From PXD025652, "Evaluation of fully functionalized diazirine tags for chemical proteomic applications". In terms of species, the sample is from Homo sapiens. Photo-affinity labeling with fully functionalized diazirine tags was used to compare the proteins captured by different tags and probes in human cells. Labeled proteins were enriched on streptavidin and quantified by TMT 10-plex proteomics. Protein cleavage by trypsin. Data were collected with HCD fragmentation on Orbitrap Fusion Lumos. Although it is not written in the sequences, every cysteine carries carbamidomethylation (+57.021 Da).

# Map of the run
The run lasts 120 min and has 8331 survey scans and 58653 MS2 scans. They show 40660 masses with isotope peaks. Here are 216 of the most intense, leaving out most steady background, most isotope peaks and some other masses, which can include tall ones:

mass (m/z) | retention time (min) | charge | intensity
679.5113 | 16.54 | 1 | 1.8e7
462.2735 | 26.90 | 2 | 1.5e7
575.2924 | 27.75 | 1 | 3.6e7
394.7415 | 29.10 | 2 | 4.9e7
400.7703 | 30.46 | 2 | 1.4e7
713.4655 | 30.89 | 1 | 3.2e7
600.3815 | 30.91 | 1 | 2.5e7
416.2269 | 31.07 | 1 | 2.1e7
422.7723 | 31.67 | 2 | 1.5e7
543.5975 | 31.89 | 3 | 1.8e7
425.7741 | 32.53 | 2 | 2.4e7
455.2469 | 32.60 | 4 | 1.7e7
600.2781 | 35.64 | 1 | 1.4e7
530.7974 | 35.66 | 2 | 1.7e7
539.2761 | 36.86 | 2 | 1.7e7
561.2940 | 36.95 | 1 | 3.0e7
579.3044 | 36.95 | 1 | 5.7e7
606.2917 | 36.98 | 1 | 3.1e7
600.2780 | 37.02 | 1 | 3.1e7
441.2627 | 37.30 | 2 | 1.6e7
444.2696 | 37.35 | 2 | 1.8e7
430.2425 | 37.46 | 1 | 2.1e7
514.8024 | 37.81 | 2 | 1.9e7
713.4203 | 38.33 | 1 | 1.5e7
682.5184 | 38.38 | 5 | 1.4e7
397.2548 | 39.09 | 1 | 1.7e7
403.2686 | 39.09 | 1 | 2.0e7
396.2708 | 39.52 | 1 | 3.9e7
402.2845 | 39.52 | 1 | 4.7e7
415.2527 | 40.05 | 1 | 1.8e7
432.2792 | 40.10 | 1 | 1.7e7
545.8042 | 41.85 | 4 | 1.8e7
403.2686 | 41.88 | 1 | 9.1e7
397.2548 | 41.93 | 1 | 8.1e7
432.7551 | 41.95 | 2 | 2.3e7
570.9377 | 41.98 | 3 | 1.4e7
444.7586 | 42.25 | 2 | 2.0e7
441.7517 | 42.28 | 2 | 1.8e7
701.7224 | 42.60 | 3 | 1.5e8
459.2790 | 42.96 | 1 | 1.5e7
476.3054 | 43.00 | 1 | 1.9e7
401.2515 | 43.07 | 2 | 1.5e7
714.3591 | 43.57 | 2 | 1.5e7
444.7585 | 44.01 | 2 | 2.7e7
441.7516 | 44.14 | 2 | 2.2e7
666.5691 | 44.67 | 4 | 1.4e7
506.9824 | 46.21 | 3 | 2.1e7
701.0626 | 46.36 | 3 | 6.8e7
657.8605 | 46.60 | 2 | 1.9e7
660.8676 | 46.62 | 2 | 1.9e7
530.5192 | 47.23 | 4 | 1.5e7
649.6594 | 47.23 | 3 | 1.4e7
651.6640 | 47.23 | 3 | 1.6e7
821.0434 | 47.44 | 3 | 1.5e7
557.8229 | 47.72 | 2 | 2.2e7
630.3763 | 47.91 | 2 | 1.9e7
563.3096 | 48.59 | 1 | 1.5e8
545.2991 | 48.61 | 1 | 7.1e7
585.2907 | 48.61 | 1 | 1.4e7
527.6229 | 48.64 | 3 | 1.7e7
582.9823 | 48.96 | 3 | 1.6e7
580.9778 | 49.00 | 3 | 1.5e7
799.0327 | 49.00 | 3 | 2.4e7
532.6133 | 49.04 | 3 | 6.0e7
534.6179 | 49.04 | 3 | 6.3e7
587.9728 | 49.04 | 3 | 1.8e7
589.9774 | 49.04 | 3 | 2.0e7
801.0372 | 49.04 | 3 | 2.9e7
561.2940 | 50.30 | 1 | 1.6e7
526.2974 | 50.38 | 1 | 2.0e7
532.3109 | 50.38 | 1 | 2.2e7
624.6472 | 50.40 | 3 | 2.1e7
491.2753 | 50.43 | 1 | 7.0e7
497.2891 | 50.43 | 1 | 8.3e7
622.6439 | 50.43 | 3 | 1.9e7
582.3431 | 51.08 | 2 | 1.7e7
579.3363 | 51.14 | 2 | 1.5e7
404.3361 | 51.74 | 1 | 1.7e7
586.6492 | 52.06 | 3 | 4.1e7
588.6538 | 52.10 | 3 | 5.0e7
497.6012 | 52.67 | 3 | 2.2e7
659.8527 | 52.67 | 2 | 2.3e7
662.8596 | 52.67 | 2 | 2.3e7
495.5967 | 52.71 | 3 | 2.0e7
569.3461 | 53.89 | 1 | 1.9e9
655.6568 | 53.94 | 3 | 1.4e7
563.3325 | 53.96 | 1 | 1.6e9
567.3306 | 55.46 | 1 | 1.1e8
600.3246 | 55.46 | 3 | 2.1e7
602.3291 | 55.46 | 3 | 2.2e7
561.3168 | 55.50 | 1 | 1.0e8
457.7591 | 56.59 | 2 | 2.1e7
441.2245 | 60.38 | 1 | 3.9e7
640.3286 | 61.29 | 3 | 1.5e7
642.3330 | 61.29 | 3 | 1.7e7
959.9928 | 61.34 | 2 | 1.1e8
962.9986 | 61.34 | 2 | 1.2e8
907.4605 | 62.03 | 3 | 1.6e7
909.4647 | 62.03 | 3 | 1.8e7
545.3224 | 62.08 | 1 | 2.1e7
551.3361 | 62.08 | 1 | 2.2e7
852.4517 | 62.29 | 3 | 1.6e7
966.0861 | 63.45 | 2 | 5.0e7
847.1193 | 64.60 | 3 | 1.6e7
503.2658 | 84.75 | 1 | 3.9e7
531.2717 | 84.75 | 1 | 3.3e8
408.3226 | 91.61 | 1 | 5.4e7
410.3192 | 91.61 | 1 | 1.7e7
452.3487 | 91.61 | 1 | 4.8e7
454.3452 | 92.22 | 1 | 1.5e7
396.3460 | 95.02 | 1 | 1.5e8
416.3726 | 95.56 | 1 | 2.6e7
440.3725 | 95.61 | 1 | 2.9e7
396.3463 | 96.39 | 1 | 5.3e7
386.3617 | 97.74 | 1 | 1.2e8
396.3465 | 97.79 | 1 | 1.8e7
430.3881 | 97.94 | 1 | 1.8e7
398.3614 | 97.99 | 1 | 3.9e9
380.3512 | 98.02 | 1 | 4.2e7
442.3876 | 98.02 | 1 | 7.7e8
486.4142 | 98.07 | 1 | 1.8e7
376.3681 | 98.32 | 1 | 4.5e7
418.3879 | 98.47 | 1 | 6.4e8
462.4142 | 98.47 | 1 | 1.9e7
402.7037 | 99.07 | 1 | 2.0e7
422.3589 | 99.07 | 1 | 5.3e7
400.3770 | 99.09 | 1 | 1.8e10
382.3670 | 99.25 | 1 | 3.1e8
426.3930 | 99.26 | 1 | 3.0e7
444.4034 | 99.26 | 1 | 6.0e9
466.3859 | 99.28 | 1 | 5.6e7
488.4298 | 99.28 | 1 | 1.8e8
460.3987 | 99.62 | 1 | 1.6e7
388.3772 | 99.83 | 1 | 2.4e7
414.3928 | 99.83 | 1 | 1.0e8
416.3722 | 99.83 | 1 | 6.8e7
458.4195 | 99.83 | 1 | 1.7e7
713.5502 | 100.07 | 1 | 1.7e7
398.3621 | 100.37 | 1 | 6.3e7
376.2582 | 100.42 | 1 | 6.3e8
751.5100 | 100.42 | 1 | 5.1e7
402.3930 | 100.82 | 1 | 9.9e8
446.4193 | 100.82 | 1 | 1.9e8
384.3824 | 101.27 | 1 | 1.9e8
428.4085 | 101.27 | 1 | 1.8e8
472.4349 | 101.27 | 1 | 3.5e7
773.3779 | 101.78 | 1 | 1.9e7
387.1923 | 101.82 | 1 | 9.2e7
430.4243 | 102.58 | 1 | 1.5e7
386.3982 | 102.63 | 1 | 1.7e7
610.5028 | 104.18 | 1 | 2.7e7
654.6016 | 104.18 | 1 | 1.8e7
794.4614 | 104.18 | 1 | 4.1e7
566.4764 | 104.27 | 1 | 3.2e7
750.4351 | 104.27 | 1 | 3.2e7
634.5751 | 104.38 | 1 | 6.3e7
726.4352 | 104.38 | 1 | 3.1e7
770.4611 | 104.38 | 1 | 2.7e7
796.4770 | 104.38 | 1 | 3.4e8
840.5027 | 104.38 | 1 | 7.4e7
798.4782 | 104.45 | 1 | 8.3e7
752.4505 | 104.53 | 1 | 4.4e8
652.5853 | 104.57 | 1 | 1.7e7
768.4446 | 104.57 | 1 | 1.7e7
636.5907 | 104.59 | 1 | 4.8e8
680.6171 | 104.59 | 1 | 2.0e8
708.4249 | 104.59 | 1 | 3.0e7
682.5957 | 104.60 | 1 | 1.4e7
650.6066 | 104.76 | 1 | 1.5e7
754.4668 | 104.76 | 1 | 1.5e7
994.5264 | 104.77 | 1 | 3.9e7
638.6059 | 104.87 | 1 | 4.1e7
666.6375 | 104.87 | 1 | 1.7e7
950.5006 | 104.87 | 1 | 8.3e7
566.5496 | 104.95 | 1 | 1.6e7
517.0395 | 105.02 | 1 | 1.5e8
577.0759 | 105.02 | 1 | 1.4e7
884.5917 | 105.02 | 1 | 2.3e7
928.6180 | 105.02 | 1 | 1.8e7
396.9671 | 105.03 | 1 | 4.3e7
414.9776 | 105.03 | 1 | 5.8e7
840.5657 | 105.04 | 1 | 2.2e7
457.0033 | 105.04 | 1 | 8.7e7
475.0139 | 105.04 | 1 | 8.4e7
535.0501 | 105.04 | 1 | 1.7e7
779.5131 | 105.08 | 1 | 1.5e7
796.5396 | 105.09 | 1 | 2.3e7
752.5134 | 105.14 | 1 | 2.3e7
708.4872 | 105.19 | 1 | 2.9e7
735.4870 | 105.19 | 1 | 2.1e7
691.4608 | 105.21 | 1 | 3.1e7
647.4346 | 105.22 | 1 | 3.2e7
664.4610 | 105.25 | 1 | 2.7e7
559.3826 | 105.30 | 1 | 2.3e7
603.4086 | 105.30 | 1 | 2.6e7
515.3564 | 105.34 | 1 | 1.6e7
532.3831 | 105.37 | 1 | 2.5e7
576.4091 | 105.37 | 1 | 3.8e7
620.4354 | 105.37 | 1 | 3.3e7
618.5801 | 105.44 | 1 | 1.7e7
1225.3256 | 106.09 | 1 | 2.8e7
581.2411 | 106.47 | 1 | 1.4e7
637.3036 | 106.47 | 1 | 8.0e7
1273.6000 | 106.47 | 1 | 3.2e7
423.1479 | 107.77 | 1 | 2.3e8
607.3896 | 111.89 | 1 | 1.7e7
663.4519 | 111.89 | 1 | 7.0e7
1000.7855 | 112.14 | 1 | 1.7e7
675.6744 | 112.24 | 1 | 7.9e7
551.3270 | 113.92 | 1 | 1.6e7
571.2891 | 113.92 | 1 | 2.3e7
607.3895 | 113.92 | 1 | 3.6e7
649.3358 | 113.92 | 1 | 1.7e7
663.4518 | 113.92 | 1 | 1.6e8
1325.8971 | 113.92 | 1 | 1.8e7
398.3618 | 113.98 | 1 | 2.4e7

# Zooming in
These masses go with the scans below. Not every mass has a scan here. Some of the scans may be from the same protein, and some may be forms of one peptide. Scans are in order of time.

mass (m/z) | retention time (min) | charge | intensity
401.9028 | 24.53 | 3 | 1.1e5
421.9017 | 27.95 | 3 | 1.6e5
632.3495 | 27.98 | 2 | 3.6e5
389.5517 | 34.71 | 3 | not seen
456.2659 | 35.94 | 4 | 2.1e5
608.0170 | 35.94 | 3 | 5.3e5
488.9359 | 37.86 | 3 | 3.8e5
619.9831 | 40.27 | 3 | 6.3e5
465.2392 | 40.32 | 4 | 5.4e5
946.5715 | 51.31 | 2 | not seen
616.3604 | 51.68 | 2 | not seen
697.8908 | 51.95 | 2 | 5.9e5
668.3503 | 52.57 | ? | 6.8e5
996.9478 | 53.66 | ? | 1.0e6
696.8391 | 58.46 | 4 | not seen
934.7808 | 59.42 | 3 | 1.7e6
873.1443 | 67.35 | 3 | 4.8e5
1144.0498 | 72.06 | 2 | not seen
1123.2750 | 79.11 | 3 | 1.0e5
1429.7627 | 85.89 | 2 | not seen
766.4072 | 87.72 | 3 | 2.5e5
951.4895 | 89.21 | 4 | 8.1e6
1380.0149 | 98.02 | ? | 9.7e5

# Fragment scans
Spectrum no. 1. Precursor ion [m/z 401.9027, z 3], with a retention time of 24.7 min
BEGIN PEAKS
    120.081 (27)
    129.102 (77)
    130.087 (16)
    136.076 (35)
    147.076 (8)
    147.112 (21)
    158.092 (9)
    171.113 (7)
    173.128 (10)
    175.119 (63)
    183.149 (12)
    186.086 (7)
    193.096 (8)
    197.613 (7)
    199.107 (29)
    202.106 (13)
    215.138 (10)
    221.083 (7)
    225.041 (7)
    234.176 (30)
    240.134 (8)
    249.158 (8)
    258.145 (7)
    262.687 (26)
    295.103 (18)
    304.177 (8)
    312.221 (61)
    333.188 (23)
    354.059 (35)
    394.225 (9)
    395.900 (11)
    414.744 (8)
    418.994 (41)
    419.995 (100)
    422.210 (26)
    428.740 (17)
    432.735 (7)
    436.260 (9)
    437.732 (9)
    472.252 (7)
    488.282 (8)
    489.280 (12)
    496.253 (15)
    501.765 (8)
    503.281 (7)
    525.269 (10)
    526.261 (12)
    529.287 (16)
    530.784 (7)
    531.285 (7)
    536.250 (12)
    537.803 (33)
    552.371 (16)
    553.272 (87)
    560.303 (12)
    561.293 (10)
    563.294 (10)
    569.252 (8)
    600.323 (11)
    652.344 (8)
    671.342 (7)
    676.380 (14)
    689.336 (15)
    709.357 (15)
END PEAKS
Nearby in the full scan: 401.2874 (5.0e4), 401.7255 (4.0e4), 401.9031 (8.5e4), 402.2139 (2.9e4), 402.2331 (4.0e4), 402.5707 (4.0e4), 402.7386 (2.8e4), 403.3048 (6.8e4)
Leading candidate: RKPLGVGYSAR, near certain, 99%
From: Exonuclease 3'-5' domain-containing protein 2 (EXD2, Q9NVH0)
Peak identities:
m/z 136.076: imm Y
m/z 158.092: y1-NH3
m/z 175.119: y1
m/z 333.188: y3
m/z 395.900: p-H2O^3
m/z 436.260: b8^2
m/z 496.253: y4
m/z 536.250: y5-NH3
m/z 553.272: y5
m/z 652.344: y6
m/z 709.357: y7

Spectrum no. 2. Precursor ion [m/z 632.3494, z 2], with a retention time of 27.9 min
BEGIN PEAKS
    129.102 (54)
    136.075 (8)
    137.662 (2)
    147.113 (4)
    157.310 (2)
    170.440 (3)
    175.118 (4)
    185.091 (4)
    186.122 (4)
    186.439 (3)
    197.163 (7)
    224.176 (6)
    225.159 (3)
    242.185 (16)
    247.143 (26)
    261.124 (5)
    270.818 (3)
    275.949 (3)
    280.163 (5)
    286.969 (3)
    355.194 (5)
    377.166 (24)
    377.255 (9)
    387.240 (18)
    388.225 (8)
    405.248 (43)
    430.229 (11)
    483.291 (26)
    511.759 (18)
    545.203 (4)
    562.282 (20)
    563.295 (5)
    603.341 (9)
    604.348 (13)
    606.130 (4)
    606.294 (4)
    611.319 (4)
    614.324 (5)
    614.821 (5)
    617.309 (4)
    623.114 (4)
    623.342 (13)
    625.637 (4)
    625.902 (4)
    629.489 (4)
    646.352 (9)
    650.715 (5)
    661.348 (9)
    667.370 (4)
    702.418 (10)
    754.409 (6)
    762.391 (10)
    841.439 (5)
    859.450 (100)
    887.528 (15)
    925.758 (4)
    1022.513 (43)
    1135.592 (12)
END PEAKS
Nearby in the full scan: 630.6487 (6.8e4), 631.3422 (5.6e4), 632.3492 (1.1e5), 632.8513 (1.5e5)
Leading candidate: KLYPTVGKPSSS, near certain, 99%
From: Mitochondrial fission process protein 1 (MTFP1, Q9UDX5)
Peak identities:
m/z 136.075: imm Y
m/z 185.091: internal-PS
m/z 186.122: internal-GK
m/z 224.176: b2-H2O
m/z 225.159: b2-NH3
m/z 242.185: b2
m/z 261.124: internal-YP
m/z 355.194: internal-PTVG
m/z 377.166: y4
m/z 377.255: a3
m/z 387.240: b3-H2O
m/z 388.225: b3-NH3
m/z 405.248: b3
m/z 430.229: y9^2
m/z 483.291: internal-PTVGK
m/z 511.759: y10^2
m/z 562.282: y6
m/z 603.341: b5
m/z 623.342: p-H2O^2
m/z 661.348: y7
m/z 702.418: b6
m/z 762.391: y8
m/z 841.439: y9-H2O
m/z 859.450: y9
m/z 887.528: b8
m/z 1022.513: y10
m/z 1135.592: y11

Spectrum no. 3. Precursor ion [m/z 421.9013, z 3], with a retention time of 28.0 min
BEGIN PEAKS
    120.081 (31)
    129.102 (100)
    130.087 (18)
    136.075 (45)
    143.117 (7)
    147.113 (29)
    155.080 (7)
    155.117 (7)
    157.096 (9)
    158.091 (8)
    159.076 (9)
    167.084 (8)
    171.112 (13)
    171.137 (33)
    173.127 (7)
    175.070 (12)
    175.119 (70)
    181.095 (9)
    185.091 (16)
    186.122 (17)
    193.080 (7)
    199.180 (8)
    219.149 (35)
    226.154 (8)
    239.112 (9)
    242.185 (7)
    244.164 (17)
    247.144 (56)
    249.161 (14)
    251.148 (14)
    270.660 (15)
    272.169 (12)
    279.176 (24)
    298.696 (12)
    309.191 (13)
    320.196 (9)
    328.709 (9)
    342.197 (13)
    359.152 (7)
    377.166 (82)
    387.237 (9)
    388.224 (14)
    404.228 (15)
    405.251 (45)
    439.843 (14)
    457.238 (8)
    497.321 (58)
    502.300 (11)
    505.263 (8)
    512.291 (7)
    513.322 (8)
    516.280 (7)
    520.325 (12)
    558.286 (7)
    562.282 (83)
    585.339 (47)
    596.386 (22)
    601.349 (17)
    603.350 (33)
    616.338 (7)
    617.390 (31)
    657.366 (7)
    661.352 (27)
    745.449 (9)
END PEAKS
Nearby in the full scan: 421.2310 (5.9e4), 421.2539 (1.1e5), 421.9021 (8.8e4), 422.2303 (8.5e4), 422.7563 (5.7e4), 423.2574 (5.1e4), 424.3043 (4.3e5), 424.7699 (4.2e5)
Same neutral mass as scan 2, at another charge and at about the same time. The peaks in common include that scan's b2, b3, b5, y4, y6 and y7.
Leading candidate: KLYPTVGKPSSS, near certain, 99%
From: Mitochondrial fission process protein 1 (MTFP1, Q9UDX5)
Peak identities:
m/z 136.075: imm Y
m/z 175.070: y2-H2O
m/z 193.080: y2
m/z 242.185: b2
m/z 359.152: y4-H2O
m/z 377.166: y4
m/z 387.237: b3-H2O
m/z 388.224: b3-NH3
m/z 405.251: b3
m/z 502.300: b4
m/z 505.263: y5
m/z 562.282: y6
m/z 585.339: b5-H2O
m/z 603.350: b5
m/z 661.352: y7

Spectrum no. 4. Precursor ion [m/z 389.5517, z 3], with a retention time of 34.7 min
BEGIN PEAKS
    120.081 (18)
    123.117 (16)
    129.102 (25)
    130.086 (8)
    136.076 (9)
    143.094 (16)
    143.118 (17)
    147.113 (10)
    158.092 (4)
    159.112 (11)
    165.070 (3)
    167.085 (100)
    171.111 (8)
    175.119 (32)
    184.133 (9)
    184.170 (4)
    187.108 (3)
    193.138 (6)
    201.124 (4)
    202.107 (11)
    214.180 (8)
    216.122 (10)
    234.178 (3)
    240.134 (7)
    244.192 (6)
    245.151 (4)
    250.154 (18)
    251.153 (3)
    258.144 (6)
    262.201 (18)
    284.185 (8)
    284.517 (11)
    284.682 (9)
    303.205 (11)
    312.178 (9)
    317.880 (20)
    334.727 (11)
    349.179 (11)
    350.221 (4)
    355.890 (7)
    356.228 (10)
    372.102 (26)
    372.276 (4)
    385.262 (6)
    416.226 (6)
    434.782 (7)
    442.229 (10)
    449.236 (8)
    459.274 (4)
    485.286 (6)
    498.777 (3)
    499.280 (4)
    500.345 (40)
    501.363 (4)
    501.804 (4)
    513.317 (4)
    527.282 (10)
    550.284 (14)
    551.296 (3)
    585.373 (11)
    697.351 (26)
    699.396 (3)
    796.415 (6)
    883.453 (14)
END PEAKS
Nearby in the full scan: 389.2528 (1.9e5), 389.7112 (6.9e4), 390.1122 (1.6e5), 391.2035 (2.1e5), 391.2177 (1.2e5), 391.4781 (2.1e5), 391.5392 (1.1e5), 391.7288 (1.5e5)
Leading candidate: LGLSVFTHHR, near certain, 99%
From: Multiple myeloma tumor-associated protein 2 (MMTAG2, Q9BU76)
Peak identities:
m/z 120.081: imm F
m/z 143.118: a2
m/z 158.092: y1-NH3
m/z 171.111: b2
m/z 175.119: y1
m/z 240.134: internal-GLS-H2O
m/z 258.144: internal-GLS
m/z 312.178: y2
m/z 349.179: y5^2
m/z 442.229: y7^2
m/z 449.236: y3
m/z 498.777: y8^2
m/z 499.280: y8^2 13C
m/z 527.282: y9^2
m/z 550.284: y4
m/z 697.351: y5
m/z 796.415: y6
m/z 883.453: y7

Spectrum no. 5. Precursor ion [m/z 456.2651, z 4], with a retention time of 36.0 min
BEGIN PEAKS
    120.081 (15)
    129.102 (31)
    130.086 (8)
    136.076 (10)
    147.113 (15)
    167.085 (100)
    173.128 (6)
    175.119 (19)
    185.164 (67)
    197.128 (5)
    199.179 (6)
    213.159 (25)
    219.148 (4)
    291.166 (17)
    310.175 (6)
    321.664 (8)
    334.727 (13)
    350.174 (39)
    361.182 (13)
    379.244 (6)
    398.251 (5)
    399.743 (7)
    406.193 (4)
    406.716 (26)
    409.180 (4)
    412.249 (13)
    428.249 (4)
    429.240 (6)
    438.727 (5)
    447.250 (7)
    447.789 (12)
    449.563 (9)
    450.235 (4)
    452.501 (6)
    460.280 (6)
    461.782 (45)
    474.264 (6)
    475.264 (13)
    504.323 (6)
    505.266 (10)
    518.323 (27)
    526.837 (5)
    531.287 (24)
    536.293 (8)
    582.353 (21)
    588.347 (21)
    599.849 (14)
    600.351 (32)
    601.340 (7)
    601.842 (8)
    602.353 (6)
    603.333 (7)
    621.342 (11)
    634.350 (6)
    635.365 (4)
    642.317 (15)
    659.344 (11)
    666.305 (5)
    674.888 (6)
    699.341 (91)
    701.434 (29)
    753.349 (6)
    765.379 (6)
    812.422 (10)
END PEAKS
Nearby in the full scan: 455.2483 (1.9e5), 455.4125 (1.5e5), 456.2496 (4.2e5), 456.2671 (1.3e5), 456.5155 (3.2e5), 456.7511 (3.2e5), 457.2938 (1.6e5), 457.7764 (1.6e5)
Leading candidate: RRPLNSVVLQQGLADR, near certain, 99%
From: Mitochondrial chaperone BCS1 (BCS1L, Q9Y276)
Peak identities:
m/z 175.119: y1
m/z 321.664: y6-NH3^2
m/z 361.182: y3
m/z 412.249: b7^2
m/z 461.782: b8^2
m/z 474.264: y4
m/z 518.323: b9^2
m/z 531.287: y5
m/z 582.353: b10^2
m/z 642.317: y6-NH3
m/z 659.344: y6
m/z 674.888: b12^2

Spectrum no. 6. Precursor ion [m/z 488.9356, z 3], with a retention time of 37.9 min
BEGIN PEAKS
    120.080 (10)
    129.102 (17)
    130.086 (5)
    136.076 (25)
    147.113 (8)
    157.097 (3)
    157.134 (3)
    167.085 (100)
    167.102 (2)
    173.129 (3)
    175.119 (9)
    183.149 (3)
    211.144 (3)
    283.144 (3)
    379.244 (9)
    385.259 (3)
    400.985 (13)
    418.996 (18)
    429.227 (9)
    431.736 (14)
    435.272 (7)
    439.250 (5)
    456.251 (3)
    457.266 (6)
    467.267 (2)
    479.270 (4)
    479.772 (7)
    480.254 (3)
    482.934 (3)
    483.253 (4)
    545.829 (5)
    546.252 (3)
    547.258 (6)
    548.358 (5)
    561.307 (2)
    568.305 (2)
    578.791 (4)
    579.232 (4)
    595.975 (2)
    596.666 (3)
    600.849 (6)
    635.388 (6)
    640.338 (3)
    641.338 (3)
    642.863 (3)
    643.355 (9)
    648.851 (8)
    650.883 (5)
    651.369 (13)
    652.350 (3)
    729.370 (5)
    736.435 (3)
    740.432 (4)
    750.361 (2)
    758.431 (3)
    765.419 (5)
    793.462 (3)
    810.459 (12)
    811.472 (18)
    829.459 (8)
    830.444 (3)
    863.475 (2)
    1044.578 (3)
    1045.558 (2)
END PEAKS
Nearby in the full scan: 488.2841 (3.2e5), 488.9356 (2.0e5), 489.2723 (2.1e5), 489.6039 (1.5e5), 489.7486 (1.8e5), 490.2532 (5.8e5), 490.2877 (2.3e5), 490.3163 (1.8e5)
Leading candidate: YTRPPNTSLFIR, near certain, 99%
From: Serine/arginine-rich splicing factor 12 (SRSF12, Q8WXF0)
Peak identities:
m/z 120.080: imm F
m/z 136.076: imm Y
m/z 175.119: y1
m/z 435.272: y3
m/z 482.934: p-H2O^3
m/z 548.358: y4
m/z 600.849: y10^2
m/z 635.388: y5
m/z 642.863: y11-NH3^2
m/z 651.369: y11^2
m/z 729.370: b6
m/z 736.435: y6
m/z 1044.578: y9

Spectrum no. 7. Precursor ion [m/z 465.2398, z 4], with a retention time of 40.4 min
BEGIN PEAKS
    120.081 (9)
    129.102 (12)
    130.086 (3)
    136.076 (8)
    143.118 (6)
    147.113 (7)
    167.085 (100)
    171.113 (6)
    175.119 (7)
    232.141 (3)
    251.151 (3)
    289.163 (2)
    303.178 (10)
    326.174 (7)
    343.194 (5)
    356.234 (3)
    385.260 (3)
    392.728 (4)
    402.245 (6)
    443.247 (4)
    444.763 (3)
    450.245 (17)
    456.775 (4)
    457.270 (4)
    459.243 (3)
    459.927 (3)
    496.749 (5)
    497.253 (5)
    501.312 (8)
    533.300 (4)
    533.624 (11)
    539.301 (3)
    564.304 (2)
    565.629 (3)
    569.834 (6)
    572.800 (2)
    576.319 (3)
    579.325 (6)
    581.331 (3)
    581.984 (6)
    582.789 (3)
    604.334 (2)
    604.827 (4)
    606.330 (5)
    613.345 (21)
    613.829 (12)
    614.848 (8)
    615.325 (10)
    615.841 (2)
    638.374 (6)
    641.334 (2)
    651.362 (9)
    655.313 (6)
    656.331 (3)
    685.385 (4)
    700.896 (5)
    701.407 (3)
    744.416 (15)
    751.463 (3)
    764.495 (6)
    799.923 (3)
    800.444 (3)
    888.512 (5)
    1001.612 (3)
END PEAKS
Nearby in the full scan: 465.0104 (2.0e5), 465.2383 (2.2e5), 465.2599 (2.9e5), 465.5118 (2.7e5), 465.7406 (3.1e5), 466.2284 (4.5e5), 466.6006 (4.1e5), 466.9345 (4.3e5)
Leading candidate: GRKFYGPEGPYGVFAGR, very likely, 90%
From: Membrane-associated progesterone receptor component 1 (PGRMC1, O00264)
Peak identities:
m/z 120.081: imm F
m/z 136.076: imm Y
m/z 175.119: y1
m/z 232.141: y2
m/z 303.178: y3
m/z 450.245: y4
m/z 496.749: b9^2
m/z 497.253: b9^2 13C
m/z 606.330: y6
m/z 655.313: b12^2
Probably co-isolated: LGAQSVYHLHIHVLGGR, charge 4, m/z 465.01; its peaks: b2 171.113, y3 289.163, y4 402.245, y5 501.312, y6 638.374, y8 888.512

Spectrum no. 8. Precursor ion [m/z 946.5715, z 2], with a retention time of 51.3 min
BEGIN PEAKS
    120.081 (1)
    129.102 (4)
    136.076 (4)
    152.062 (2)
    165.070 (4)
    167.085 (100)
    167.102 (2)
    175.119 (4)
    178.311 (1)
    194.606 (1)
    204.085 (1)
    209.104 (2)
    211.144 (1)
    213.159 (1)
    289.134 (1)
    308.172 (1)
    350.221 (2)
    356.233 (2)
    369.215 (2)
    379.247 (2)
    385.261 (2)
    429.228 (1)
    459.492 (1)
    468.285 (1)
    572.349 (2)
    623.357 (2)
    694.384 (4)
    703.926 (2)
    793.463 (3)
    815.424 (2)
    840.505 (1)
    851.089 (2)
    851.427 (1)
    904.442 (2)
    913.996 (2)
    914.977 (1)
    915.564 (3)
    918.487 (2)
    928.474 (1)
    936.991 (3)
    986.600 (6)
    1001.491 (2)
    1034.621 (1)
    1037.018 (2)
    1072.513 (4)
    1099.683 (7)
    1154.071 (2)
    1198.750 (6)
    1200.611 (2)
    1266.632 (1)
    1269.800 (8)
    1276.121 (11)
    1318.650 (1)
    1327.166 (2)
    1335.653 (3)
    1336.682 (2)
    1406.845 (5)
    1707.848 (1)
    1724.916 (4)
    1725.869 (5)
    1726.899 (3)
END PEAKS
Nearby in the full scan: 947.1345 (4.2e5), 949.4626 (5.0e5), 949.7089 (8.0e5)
Leading candidate: LVSSVHAVLATGSGIVIIR, very likely, 90%
From: TLC domain-containing protein 3A (TLCD3A, Q8TBR7)
Peak identities:
m/z 175.119: y1
m/z 213.159: b2
m/z 308.172: internal-VHA
m/z 369.215: b4-H2O
m/z 468.285: b5-H2O
m/z 623.357: b6
m/z 694.384: b7
m/z 703.926: y14^2
m/z 793.463: b8
m/z 840.505: y17^2
m/z 915.564: y9
m/z 986.600: y10
m/z 1099.683: y11
m/z 1198.750: y12
m/z 1269.800: y13
m/z 1406.845: y14

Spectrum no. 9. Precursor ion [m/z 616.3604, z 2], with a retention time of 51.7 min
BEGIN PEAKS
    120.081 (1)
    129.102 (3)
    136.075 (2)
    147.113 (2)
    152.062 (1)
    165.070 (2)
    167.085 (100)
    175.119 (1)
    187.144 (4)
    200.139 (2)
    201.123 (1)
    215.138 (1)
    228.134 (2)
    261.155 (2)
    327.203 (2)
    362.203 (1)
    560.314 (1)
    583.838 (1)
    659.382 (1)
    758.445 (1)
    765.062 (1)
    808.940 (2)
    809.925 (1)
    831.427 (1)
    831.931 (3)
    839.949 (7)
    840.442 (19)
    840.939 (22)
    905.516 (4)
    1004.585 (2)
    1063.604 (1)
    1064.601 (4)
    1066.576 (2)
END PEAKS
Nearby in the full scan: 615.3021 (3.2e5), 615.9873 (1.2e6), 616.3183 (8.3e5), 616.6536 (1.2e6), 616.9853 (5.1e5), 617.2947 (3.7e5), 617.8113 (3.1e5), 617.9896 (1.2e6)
Leading candidate: NLVFVVGLSQR, very likely, 90%
From: CCR4-NOT transcription complex subunit 4 (CNOT4, O95628)
Peak identities:
m/z 120.081: imm F
m/z 175.119: y1
m/z 200.139: a2
m/z 228.134: b2
m/z 327.203: b3
m/z 560.314: y5
m/z 659.382: y6
m/z 758.445: y7
m/z 905.516: y8
m/z 1004.585: y9

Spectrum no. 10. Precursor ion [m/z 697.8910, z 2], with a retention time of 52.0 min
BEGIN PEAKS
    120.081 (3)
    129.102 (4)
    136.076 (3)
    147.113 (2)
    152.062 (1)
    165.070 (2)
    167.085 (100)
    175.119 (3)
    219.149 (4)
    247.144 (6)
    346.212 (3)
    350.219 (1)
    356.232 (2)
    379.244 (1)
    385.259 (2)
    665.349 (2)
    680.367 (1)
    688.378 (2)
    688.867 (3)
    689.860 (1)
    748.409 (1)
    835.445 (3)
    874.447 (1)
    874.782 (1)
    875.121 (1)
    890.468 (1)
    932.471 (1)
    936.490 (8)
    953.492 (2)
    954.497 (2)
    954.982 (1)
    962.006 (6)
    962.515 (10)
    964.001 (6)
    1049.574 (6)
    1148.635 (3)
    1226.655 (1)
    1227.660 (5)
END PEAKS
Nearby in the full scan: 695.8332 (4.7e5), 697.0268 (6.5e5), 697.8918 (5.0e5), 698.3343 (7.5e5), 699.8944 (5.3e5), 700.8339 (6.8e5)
Leading candidate: VFVLTSNFQAIR, near certain, 99%
From: Protein ARV1 (ARV1, Q9H2C2)
Peak identities:
m/z 120.081: imm F
m/z 175.119: y1
m/z 219.149: a2
m/z 247.144: b2
m/z 346.212: b3
m/z 748.409: y6
m/z 835.445: y7
m/z 890.468: b8-H2O
m/z 936.490: y8
m/z 1049.574: y9
m/z 1148.635: y10

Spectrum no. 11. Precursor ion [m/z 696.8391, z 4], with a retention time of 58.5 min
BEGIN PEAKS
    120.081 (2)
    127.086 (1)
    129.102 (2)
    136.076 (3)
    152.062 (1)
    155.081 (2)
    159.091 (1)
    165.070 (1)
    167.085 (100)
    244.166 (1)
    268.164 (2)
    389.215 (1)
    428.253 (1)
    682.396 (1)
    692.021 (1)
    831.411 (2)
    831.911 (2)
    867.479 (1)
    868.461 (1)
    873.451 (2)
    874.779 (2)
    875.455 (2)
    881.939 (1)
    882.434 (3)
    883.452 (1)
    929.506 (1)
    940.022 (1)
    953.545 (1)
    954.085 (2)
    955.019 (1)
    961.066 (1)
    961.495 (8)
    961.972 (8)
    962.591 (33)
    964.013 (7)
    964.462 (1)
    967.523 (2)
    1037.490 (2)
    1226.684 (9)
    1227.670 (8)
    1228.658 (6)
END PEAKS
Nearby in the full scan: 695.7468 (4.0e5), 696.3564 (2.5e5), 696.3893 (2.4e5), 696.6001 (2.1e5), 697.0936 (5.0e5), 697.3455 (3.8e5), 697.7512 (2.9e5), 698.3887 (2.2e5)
Leading candidate: GPLINSEFYTGWLDHWGQ(deam)PHSTIK, toss-up, 60%; or GPLIN(deam)SEFYTGWLDHWGQPHSTIK, long shot, 15%
The doubt is over which residue is modified.
From: Beta-galactosidase (GLB1, P16278), if the peptide is right
Peak identities, assuming the first:
m/z 120.081: imm F
m/z 127.086: a2
m/z 129.102: y1-H2O
m/z 136.076: imm Y
m/z 155.081: b2
m/z 159.091: imm W
m/z 268.164: b3
m/z 682.396: y6
m/z 831.911: y14^2
m/z 868.461: y8
m/z 882.434: y15^2
m/z 1037.490: y17^2

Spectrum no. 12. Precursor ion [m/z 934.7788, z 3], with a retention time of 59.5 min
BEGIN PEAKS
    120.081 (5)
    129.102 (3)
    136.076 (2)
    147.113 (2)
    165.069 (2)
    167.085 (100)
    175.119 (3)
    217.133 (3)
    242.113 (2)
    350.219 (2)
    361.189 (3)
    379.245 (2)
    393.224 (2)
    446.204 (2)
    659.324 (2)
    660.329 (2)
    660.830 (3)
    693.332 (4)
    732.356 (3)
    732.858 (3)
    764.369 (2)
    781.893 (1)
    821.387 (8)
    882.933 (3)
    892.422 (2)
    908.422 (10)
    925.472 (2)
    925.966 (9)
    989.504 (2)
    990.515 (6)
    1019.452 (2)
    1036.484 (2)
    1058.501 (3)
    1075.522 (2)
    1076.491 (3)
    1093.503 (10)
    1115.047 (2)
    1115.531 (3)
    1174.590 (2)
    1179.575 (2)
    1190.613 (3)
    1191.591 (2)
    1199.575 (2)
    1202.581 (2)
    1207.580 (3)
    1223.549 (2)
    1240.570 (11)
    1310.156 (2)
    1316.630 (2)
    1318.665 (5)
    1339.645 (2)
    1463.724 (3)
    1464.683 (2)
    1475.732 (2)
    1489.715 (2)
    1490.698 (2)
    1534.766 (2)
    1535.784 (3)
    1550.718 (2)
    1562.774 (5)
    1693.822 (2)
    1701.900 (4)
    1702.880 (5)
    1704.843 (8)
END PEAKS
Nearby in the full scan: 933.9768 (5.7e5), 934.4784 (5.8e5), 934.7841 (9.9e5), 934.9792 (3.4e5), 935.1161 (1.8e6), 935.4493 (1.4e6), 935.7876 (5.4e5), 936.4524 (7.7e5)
Leading candidate: SGPFGQIFRPDNFVFGQSGAGNNW(kyn)AK, very likely, 85%
From: Tubulin beta chain (TUBB, P07437) (or a close relative)
Peak identities:
m/z 120.081: imm F
m/z 129.102: y1-H2O
m/z 147.113: y1
m/z 242.113: b3
m/z 361.189: internal-NFV
m/z 446.204: b5
m/z 693.332: y6
m/z 732.356: b13^2
m/z 732.858: b13^2 13C
m/z 764.369: y7
m/z 781.893: b14^2
m/z 821.387: y8
m/z 908.422: y9
m/z 990.515: b9
m/z 1019.452: y10-NH3
m/z 1036.484: y10
m/z 1058.501: y19^2
m/z 1093.503: y11
m/z 1115.047: y20^2
m/z 1207.580: y22^2
m/z 1223.549: y12-NH3
m/z 1240.570: y12
m/z 1316.630: b12
m/z 1339.645: y13
m/z 1562.774: b14

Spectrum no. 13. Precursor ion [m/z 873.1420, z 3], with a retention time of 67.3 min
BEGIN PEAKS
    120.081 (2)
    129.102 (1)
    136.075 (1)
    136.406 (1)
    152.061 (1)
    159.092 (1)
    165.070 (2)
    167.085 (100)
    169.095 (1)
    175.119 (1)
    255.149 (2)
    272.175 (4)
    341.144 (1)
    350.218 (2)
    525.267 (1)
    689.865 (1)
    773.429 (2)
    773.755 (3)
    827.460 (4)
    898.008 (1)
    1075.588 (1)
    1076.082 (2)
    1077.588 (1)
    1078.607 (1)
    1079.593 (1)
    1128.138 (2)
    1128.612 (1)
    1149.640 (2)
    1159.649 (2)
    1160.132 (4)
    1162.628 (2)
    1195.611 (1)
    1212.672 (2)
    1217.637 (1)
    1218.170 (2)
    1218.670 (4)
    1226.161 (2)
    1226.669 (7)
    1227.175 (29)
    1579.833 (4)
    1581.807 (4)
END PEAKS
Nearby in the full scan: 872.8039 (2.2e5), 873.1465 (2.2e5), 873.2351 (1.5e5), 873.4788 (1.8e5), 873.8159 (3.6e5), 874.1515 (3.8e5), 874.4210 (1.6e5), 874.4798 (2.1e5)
Leading candidate: WLPAGDALLQM(ox)ITIHLPSPVTAQK as its M+1 isotope, toss-up, 45%; or WLPAGDALLQ(deam)M(ox)ITIHLPSPVTAQK, long shot, 10%
The extra dalton could be deamidation or an isotope peak.
From: Elongation factor 2 (EEF2, P13639), if the peptide is right
Peak identities, assuming the first:
m/z 129.102: y1-H2O
m/z 159.092: imm W
m/z 272.175: a2
m/z 827.460: y8
m/z 1077.588: y10
m/z 1162.628: b22-H2O^2
m/z 1226.669: b23-H2O^2
m/z 1227.175: b23-H2O^2 13C

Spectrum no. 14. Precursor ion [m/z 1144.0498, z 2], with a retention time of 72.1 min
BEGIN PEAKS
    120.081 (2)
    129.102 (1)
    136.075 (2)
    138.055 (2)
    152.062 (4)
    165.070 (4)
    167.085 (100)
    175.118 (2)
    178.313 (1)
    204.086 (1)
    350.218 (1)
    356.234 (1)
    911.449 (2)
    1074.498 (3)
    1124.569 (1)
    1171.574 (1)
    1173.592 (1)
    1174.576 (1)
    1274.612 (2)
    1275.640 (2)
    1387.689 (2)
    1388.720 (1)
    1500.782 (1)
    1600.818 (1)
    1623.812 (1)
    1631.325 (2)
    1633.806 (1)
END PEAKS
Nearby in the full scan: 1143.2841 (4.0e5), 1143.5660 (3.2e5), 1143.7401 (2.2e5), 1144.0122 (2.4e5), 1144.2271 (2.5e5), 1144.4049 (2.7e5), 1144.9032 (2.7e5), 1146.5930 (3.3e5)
Leading candidate: TFSTSMMLLTVYGGYLCSVR as its M+1 isotope, very likely, 90%
From: Cytochrome c oxidase assembly protein COX14 (COX14, Q96I36)
Peak identities:
m/z 120.081: imm F
m/z 136.075: imm Y
m/z 175.118: y1
m/z 1074.498: y9
m/z 1274.612: y11
m/z 1387.689: y12
m/z 1500.782: y13

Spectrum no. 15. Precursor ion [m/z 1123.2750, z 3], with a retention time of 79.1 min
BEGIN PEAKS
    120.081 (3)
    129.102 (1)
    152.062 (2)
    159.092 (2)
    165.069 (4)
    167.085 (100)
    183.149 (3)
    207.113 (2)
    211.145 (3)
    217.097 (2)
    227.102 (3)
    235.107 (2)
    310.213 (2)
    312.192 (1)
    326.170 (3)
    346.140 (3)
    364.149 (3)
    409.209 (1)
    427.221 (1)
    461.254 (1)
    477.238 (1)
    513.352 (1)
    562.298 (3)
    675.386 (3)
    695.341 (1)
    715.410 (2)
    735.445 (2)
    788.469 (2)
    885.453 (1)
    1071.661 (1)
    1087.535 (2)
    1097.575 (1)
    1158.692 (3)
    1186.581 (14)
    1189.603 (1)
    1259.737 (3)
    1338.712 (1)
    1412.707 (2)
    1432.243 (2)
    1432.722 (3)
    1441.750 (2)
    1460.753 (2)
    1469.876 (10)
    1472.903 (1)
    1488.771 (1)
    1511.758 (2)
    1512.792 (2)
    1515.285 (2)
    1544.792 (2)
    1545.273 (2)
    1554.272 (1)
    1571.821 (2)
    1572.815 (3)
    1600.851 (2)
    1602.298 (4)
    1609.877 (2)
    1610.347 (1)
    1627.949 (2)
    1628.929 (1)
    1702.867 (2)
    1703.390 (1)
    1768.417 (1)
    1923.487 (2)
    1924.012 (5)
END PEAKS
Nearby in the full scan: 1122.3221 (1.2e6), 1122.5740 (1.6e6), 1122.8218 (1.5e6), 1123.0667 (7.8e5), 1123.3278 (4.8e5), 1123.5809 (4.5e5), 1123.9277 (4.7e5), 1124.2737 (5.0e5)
Leading candidate: LGMAPFHFWVPEVTQGTPLTSGLLLLTWQK, very likely, 90%
From: NADH-ubiquinone oxidoreductase chain 2 (MT-ND2, P03891)
Peak identities:
m/z 120.081: imm F
m/z 129.102: y1-H2O
m/z 159.092: imm W
m/z 312.192: internal-TPL
m/z 326.170: internal-VPE
m/z 427.221: internal-PEVT
m/z 461.254: y3
m/z 562.298: y4
m/z 675.386: y5
m/z 735.445: y13^2
m/z 788.469: y6
m/z 1071.661: y9
m/z 1087.535: b9
m/z 1158.692: y10
m/z 1186.581: b10
m/z 1259.737: y11
m/z 1338.712: b25-NH3^2
m/z 1412.707: b12
m/z 1469.876: y13
m/z 1511.758: b13
m/z 1627.949: y15

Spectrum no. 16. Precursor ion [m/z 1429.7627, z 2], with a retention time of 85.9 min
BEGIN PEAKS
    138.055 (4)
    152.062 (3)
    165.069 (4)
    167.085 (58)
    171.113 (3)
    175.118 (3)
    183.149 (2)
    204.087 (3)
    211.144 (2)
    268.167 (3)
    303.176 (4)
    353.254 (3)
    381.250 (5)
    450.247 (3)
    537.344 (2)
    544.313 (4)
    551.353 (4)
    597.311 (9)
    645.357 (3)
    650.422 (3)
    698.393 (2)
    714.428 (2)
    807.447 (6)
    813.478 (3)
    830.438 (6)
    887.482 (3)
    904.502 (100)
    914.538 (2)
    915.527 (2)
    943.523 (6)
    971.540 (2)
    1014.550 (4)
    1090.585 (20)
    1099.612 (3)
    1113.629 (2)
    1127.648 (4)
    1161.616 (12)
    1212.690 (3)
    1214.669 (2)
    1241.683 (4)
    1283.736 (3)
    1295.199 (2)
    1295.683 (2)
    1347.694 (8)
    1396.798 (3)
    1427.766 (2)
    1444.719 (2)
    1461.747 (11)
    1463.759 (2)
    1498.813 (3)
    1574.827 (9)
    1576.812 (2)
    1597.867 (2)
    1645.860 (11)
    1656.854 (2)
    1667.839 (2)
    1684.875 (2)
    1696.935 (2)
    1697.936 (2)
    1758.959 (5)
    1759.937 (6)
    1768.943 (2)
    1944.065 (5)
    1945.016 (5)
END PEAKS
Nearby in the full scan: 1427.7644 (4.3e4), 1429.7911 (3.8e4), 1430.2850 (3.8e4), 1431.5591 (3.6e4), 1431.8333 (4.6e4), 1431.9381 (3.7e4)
Leading candidate: AVVPLGLYTGQLALNWAWPPIFFGAR as its M+1 isotope, very likely, 85%
From: Translocator protein (TSPO, P30536)
Peak identities:
m/z 171.113: b2
m/z 175.118: y1
m/z 183.149: internal-PL-CO
m/z 211.144: internal-PL
m/z 268.167: internal-PLG
m/z 303.176: y3
m/z 381.250: internal-PLGL
m/z 450.247: y4
m/z 537.344: b6
m/z 544.313: internal-PLGLY
m/z 597.311: y5
m/z 645.357: internal-PLGLYT
m/z 650.422: b7
m/z 807.447: y7
m/z 813.478: b8
m/z 887.482: y8-NH3
m/z 904.502: y8
m/z 914.538: b9
m/z 971.540: b10
m/z 1090.585: y9
m/z 1099.612: b11
m/z 1161.616: y10
m/z 1212.690: b12
m/z 1283.736: b13
m/z 1347.694: y11
m/z 1396.798: b14
m/z 1444.719: y12-NH3
m/z 1461.747: y12
m/z 1574.827: y13
m/z 1645.860: y14
m/z 1696.935: b16
m/z 1697.936: b16 13C
m/z 1758.959: y15

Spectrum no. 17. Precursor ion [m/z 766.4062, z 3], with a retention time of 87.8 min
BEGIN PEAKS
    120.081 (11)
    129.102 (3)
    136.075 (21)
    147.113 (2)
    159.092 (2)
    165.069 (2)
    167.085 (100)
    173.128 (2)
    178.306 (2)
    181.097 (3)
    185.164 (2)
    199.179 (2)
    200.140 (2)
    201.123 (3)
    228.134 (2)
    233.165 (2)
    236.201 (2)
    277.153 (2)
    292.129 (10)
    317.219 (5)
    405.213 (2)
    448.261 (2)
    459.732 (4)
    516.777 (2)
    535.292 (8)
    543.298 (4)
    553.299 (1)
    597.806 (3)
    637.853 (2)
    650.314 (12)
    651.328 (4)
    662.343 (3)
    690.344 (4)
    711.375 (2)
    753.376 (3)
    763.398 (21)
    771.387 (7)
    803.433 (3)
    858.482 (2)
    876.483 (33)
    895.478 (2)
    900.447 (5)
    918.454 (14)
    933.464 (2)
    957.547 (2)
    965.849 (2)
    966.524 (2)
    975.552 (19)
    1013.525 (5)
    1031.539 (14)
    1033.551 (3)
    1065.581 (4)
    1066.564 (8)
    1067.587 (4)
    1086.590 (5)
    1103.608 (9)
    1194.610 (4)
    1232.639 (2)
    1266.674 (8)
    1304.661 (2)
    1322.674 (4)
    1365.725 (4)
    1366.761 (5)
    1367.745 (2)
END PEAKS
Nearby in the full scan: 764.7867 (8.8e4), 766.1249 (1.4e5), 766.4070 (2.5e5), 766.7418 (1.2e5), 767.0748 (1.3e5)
Leading candidate: EVKDVAEFLYQVLIDSMGLK, near certain, 99%
From: Signal recognition particle receptor subunit beta (SRPRB, Q9Y5M8)
Peak identities:
m/z 120.081: imm F
m/z 129.102: y1-H2O
m/z 136.075: imm Y
m/z 147.113: y1
m/z 200.140: internal-QV-CO
m/z 201.123: a2
m/z 228.134: internal-QV
m/z 277.153: b5-H2O^2
m/z 292.129: internal-YQ
m/z 317.219: y3
m/z 405.213: internal-LYQ
m/z 448.261: y4
m/z 459.732: b8^2
m/z 535.292: y5
m/z 543.298: y10-H2O^2
m/z 553.299: b5-H2O
m/z 597.806: b10^2
m/z 650.314: y6
m/z 711.375: b12^2
m/z 753.376: b7-H2O
m/z 763.398: y7
m/z 771.387: b7
m/z 858.482: y8-H2O
m/z 876.483: y8
m/z 900.447: b8-H2O
m/z 918.454: b8
m/z 957.547: y9-H2O
m/z 975.552: y9
m/z 1013.525: b9-H2O
m/z 1031.539: b9
m/z 1086.590: y10-NH3
m/z 1103.608: y10
m/z 1194.610: b10
m/z 1266.674: y11
m/z 1304.661: b11-H2O
m/z 1322.674: b11

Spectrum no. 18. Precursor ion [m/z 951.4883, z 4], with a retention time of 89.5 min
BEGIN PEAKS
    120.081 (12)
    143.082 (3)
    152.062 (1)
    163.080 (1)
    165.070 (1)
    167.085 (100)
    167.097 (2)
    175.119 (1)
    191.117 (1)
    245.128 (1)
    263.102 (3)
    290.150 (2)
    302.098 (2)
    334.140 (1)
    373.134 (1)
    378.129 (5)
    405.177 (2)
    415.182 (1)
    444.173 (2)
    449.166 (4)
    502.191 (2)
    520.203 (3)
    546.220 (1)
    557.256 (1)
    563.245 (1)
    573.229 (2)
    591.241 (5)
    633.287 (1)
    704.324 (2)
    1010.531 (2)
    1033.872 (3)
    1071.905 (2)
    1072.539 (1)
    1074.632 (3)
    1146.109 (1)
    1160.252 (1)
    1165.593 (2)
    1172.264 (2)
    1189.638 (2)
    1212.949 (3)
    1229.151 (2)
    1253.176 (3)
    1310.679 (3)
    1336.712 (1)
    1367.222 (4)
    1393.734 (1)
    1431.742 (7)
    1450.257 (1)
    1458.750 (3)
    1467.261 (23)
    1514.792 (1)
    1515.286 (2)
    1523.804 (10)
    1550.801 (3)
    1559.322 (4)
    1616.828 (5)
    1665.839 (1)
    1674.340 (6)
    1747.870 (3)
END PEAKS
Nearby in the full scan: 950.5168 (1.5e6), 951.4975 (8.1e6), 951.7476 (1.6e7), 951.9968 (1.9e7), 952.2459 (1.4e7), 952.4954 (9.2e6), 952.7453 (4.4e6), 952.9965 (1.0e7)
Leading candidate: unknown

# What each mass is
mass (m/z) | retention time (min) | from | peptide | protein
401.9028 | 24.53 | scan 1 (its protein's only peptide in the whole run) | RKPLGVGYSAR | EXD2 (rests on one peptide)
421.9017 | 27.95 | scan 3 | KLYPTVGKPSSS | MTFP1
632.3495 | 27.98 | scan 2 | KLYPTVGKPSSS | MTFP1
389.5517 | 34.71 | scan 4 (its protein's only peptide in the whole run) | LGLSVFTHHR | MMTAG2 (rests on one peptide)
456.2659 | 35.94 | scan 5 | RRPLNSVVLQQGLADR | BCS1L
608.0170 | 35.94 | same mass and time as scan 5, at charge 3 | RRPLNSVVLQQGLADR | BCS1L
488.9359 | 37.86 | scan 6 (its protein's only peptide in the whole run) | YTRPPNTSLFIR | SRSF12 (rests on one peptide)
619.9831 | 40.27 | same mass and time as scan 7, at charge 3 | GRKFYGPEGPYGVFAGR | PGRMC1
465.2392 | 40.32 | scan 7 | GRKFYGPEGPYGVFAGR | PGRMC1
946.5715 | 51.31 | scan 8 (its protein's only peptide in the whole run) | LVSSVHAVLATGSGIVIIR | TLCD3A (rests on one peptide)
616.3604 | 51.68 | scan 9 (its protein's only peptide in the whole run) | NLVFVVGLSQR | CNOT4 (rests on one peptide)
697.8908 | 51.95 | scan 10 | VFVLTSNFQAIR | ARV1
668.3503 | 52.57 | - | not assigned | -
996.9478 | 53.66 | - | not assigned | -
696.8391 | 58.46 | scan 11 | GPLINSEFYTGWLDHWGQ(deam)PHSTIK (uncertain) | GLB1, if the peptide is right
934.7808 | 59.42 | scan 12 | SGPFGQIFRPDNFVFGQSGAGNNW(kyn)AK | TUBB (or a close relative)
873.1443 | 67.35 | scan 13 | WLPAGDALLQM(ox)ITIHLPSPVTAQK as its M+1 isotope (only a guess) | EEF2, if the peptide is right
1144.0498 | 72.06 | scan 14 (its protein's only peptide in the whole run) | TFSTSMMLLTVYGGYLCSVR as its M+1 isotope | COX14 (rests on one peptide)
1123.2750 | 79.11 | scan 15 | LGMAPFHFWVPEVTQGTPLTSGLLLLTWQK | MT-ND2
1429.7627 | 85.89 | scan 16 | AVVPLGLYTGQLALNWAWPPIFFGAR as its M+1 isotope | TSPO
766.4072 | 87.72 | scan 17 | EVKDVAEFLYQVLIDSMGLK | SRPRB
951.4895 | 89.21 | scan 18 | not assigned | -
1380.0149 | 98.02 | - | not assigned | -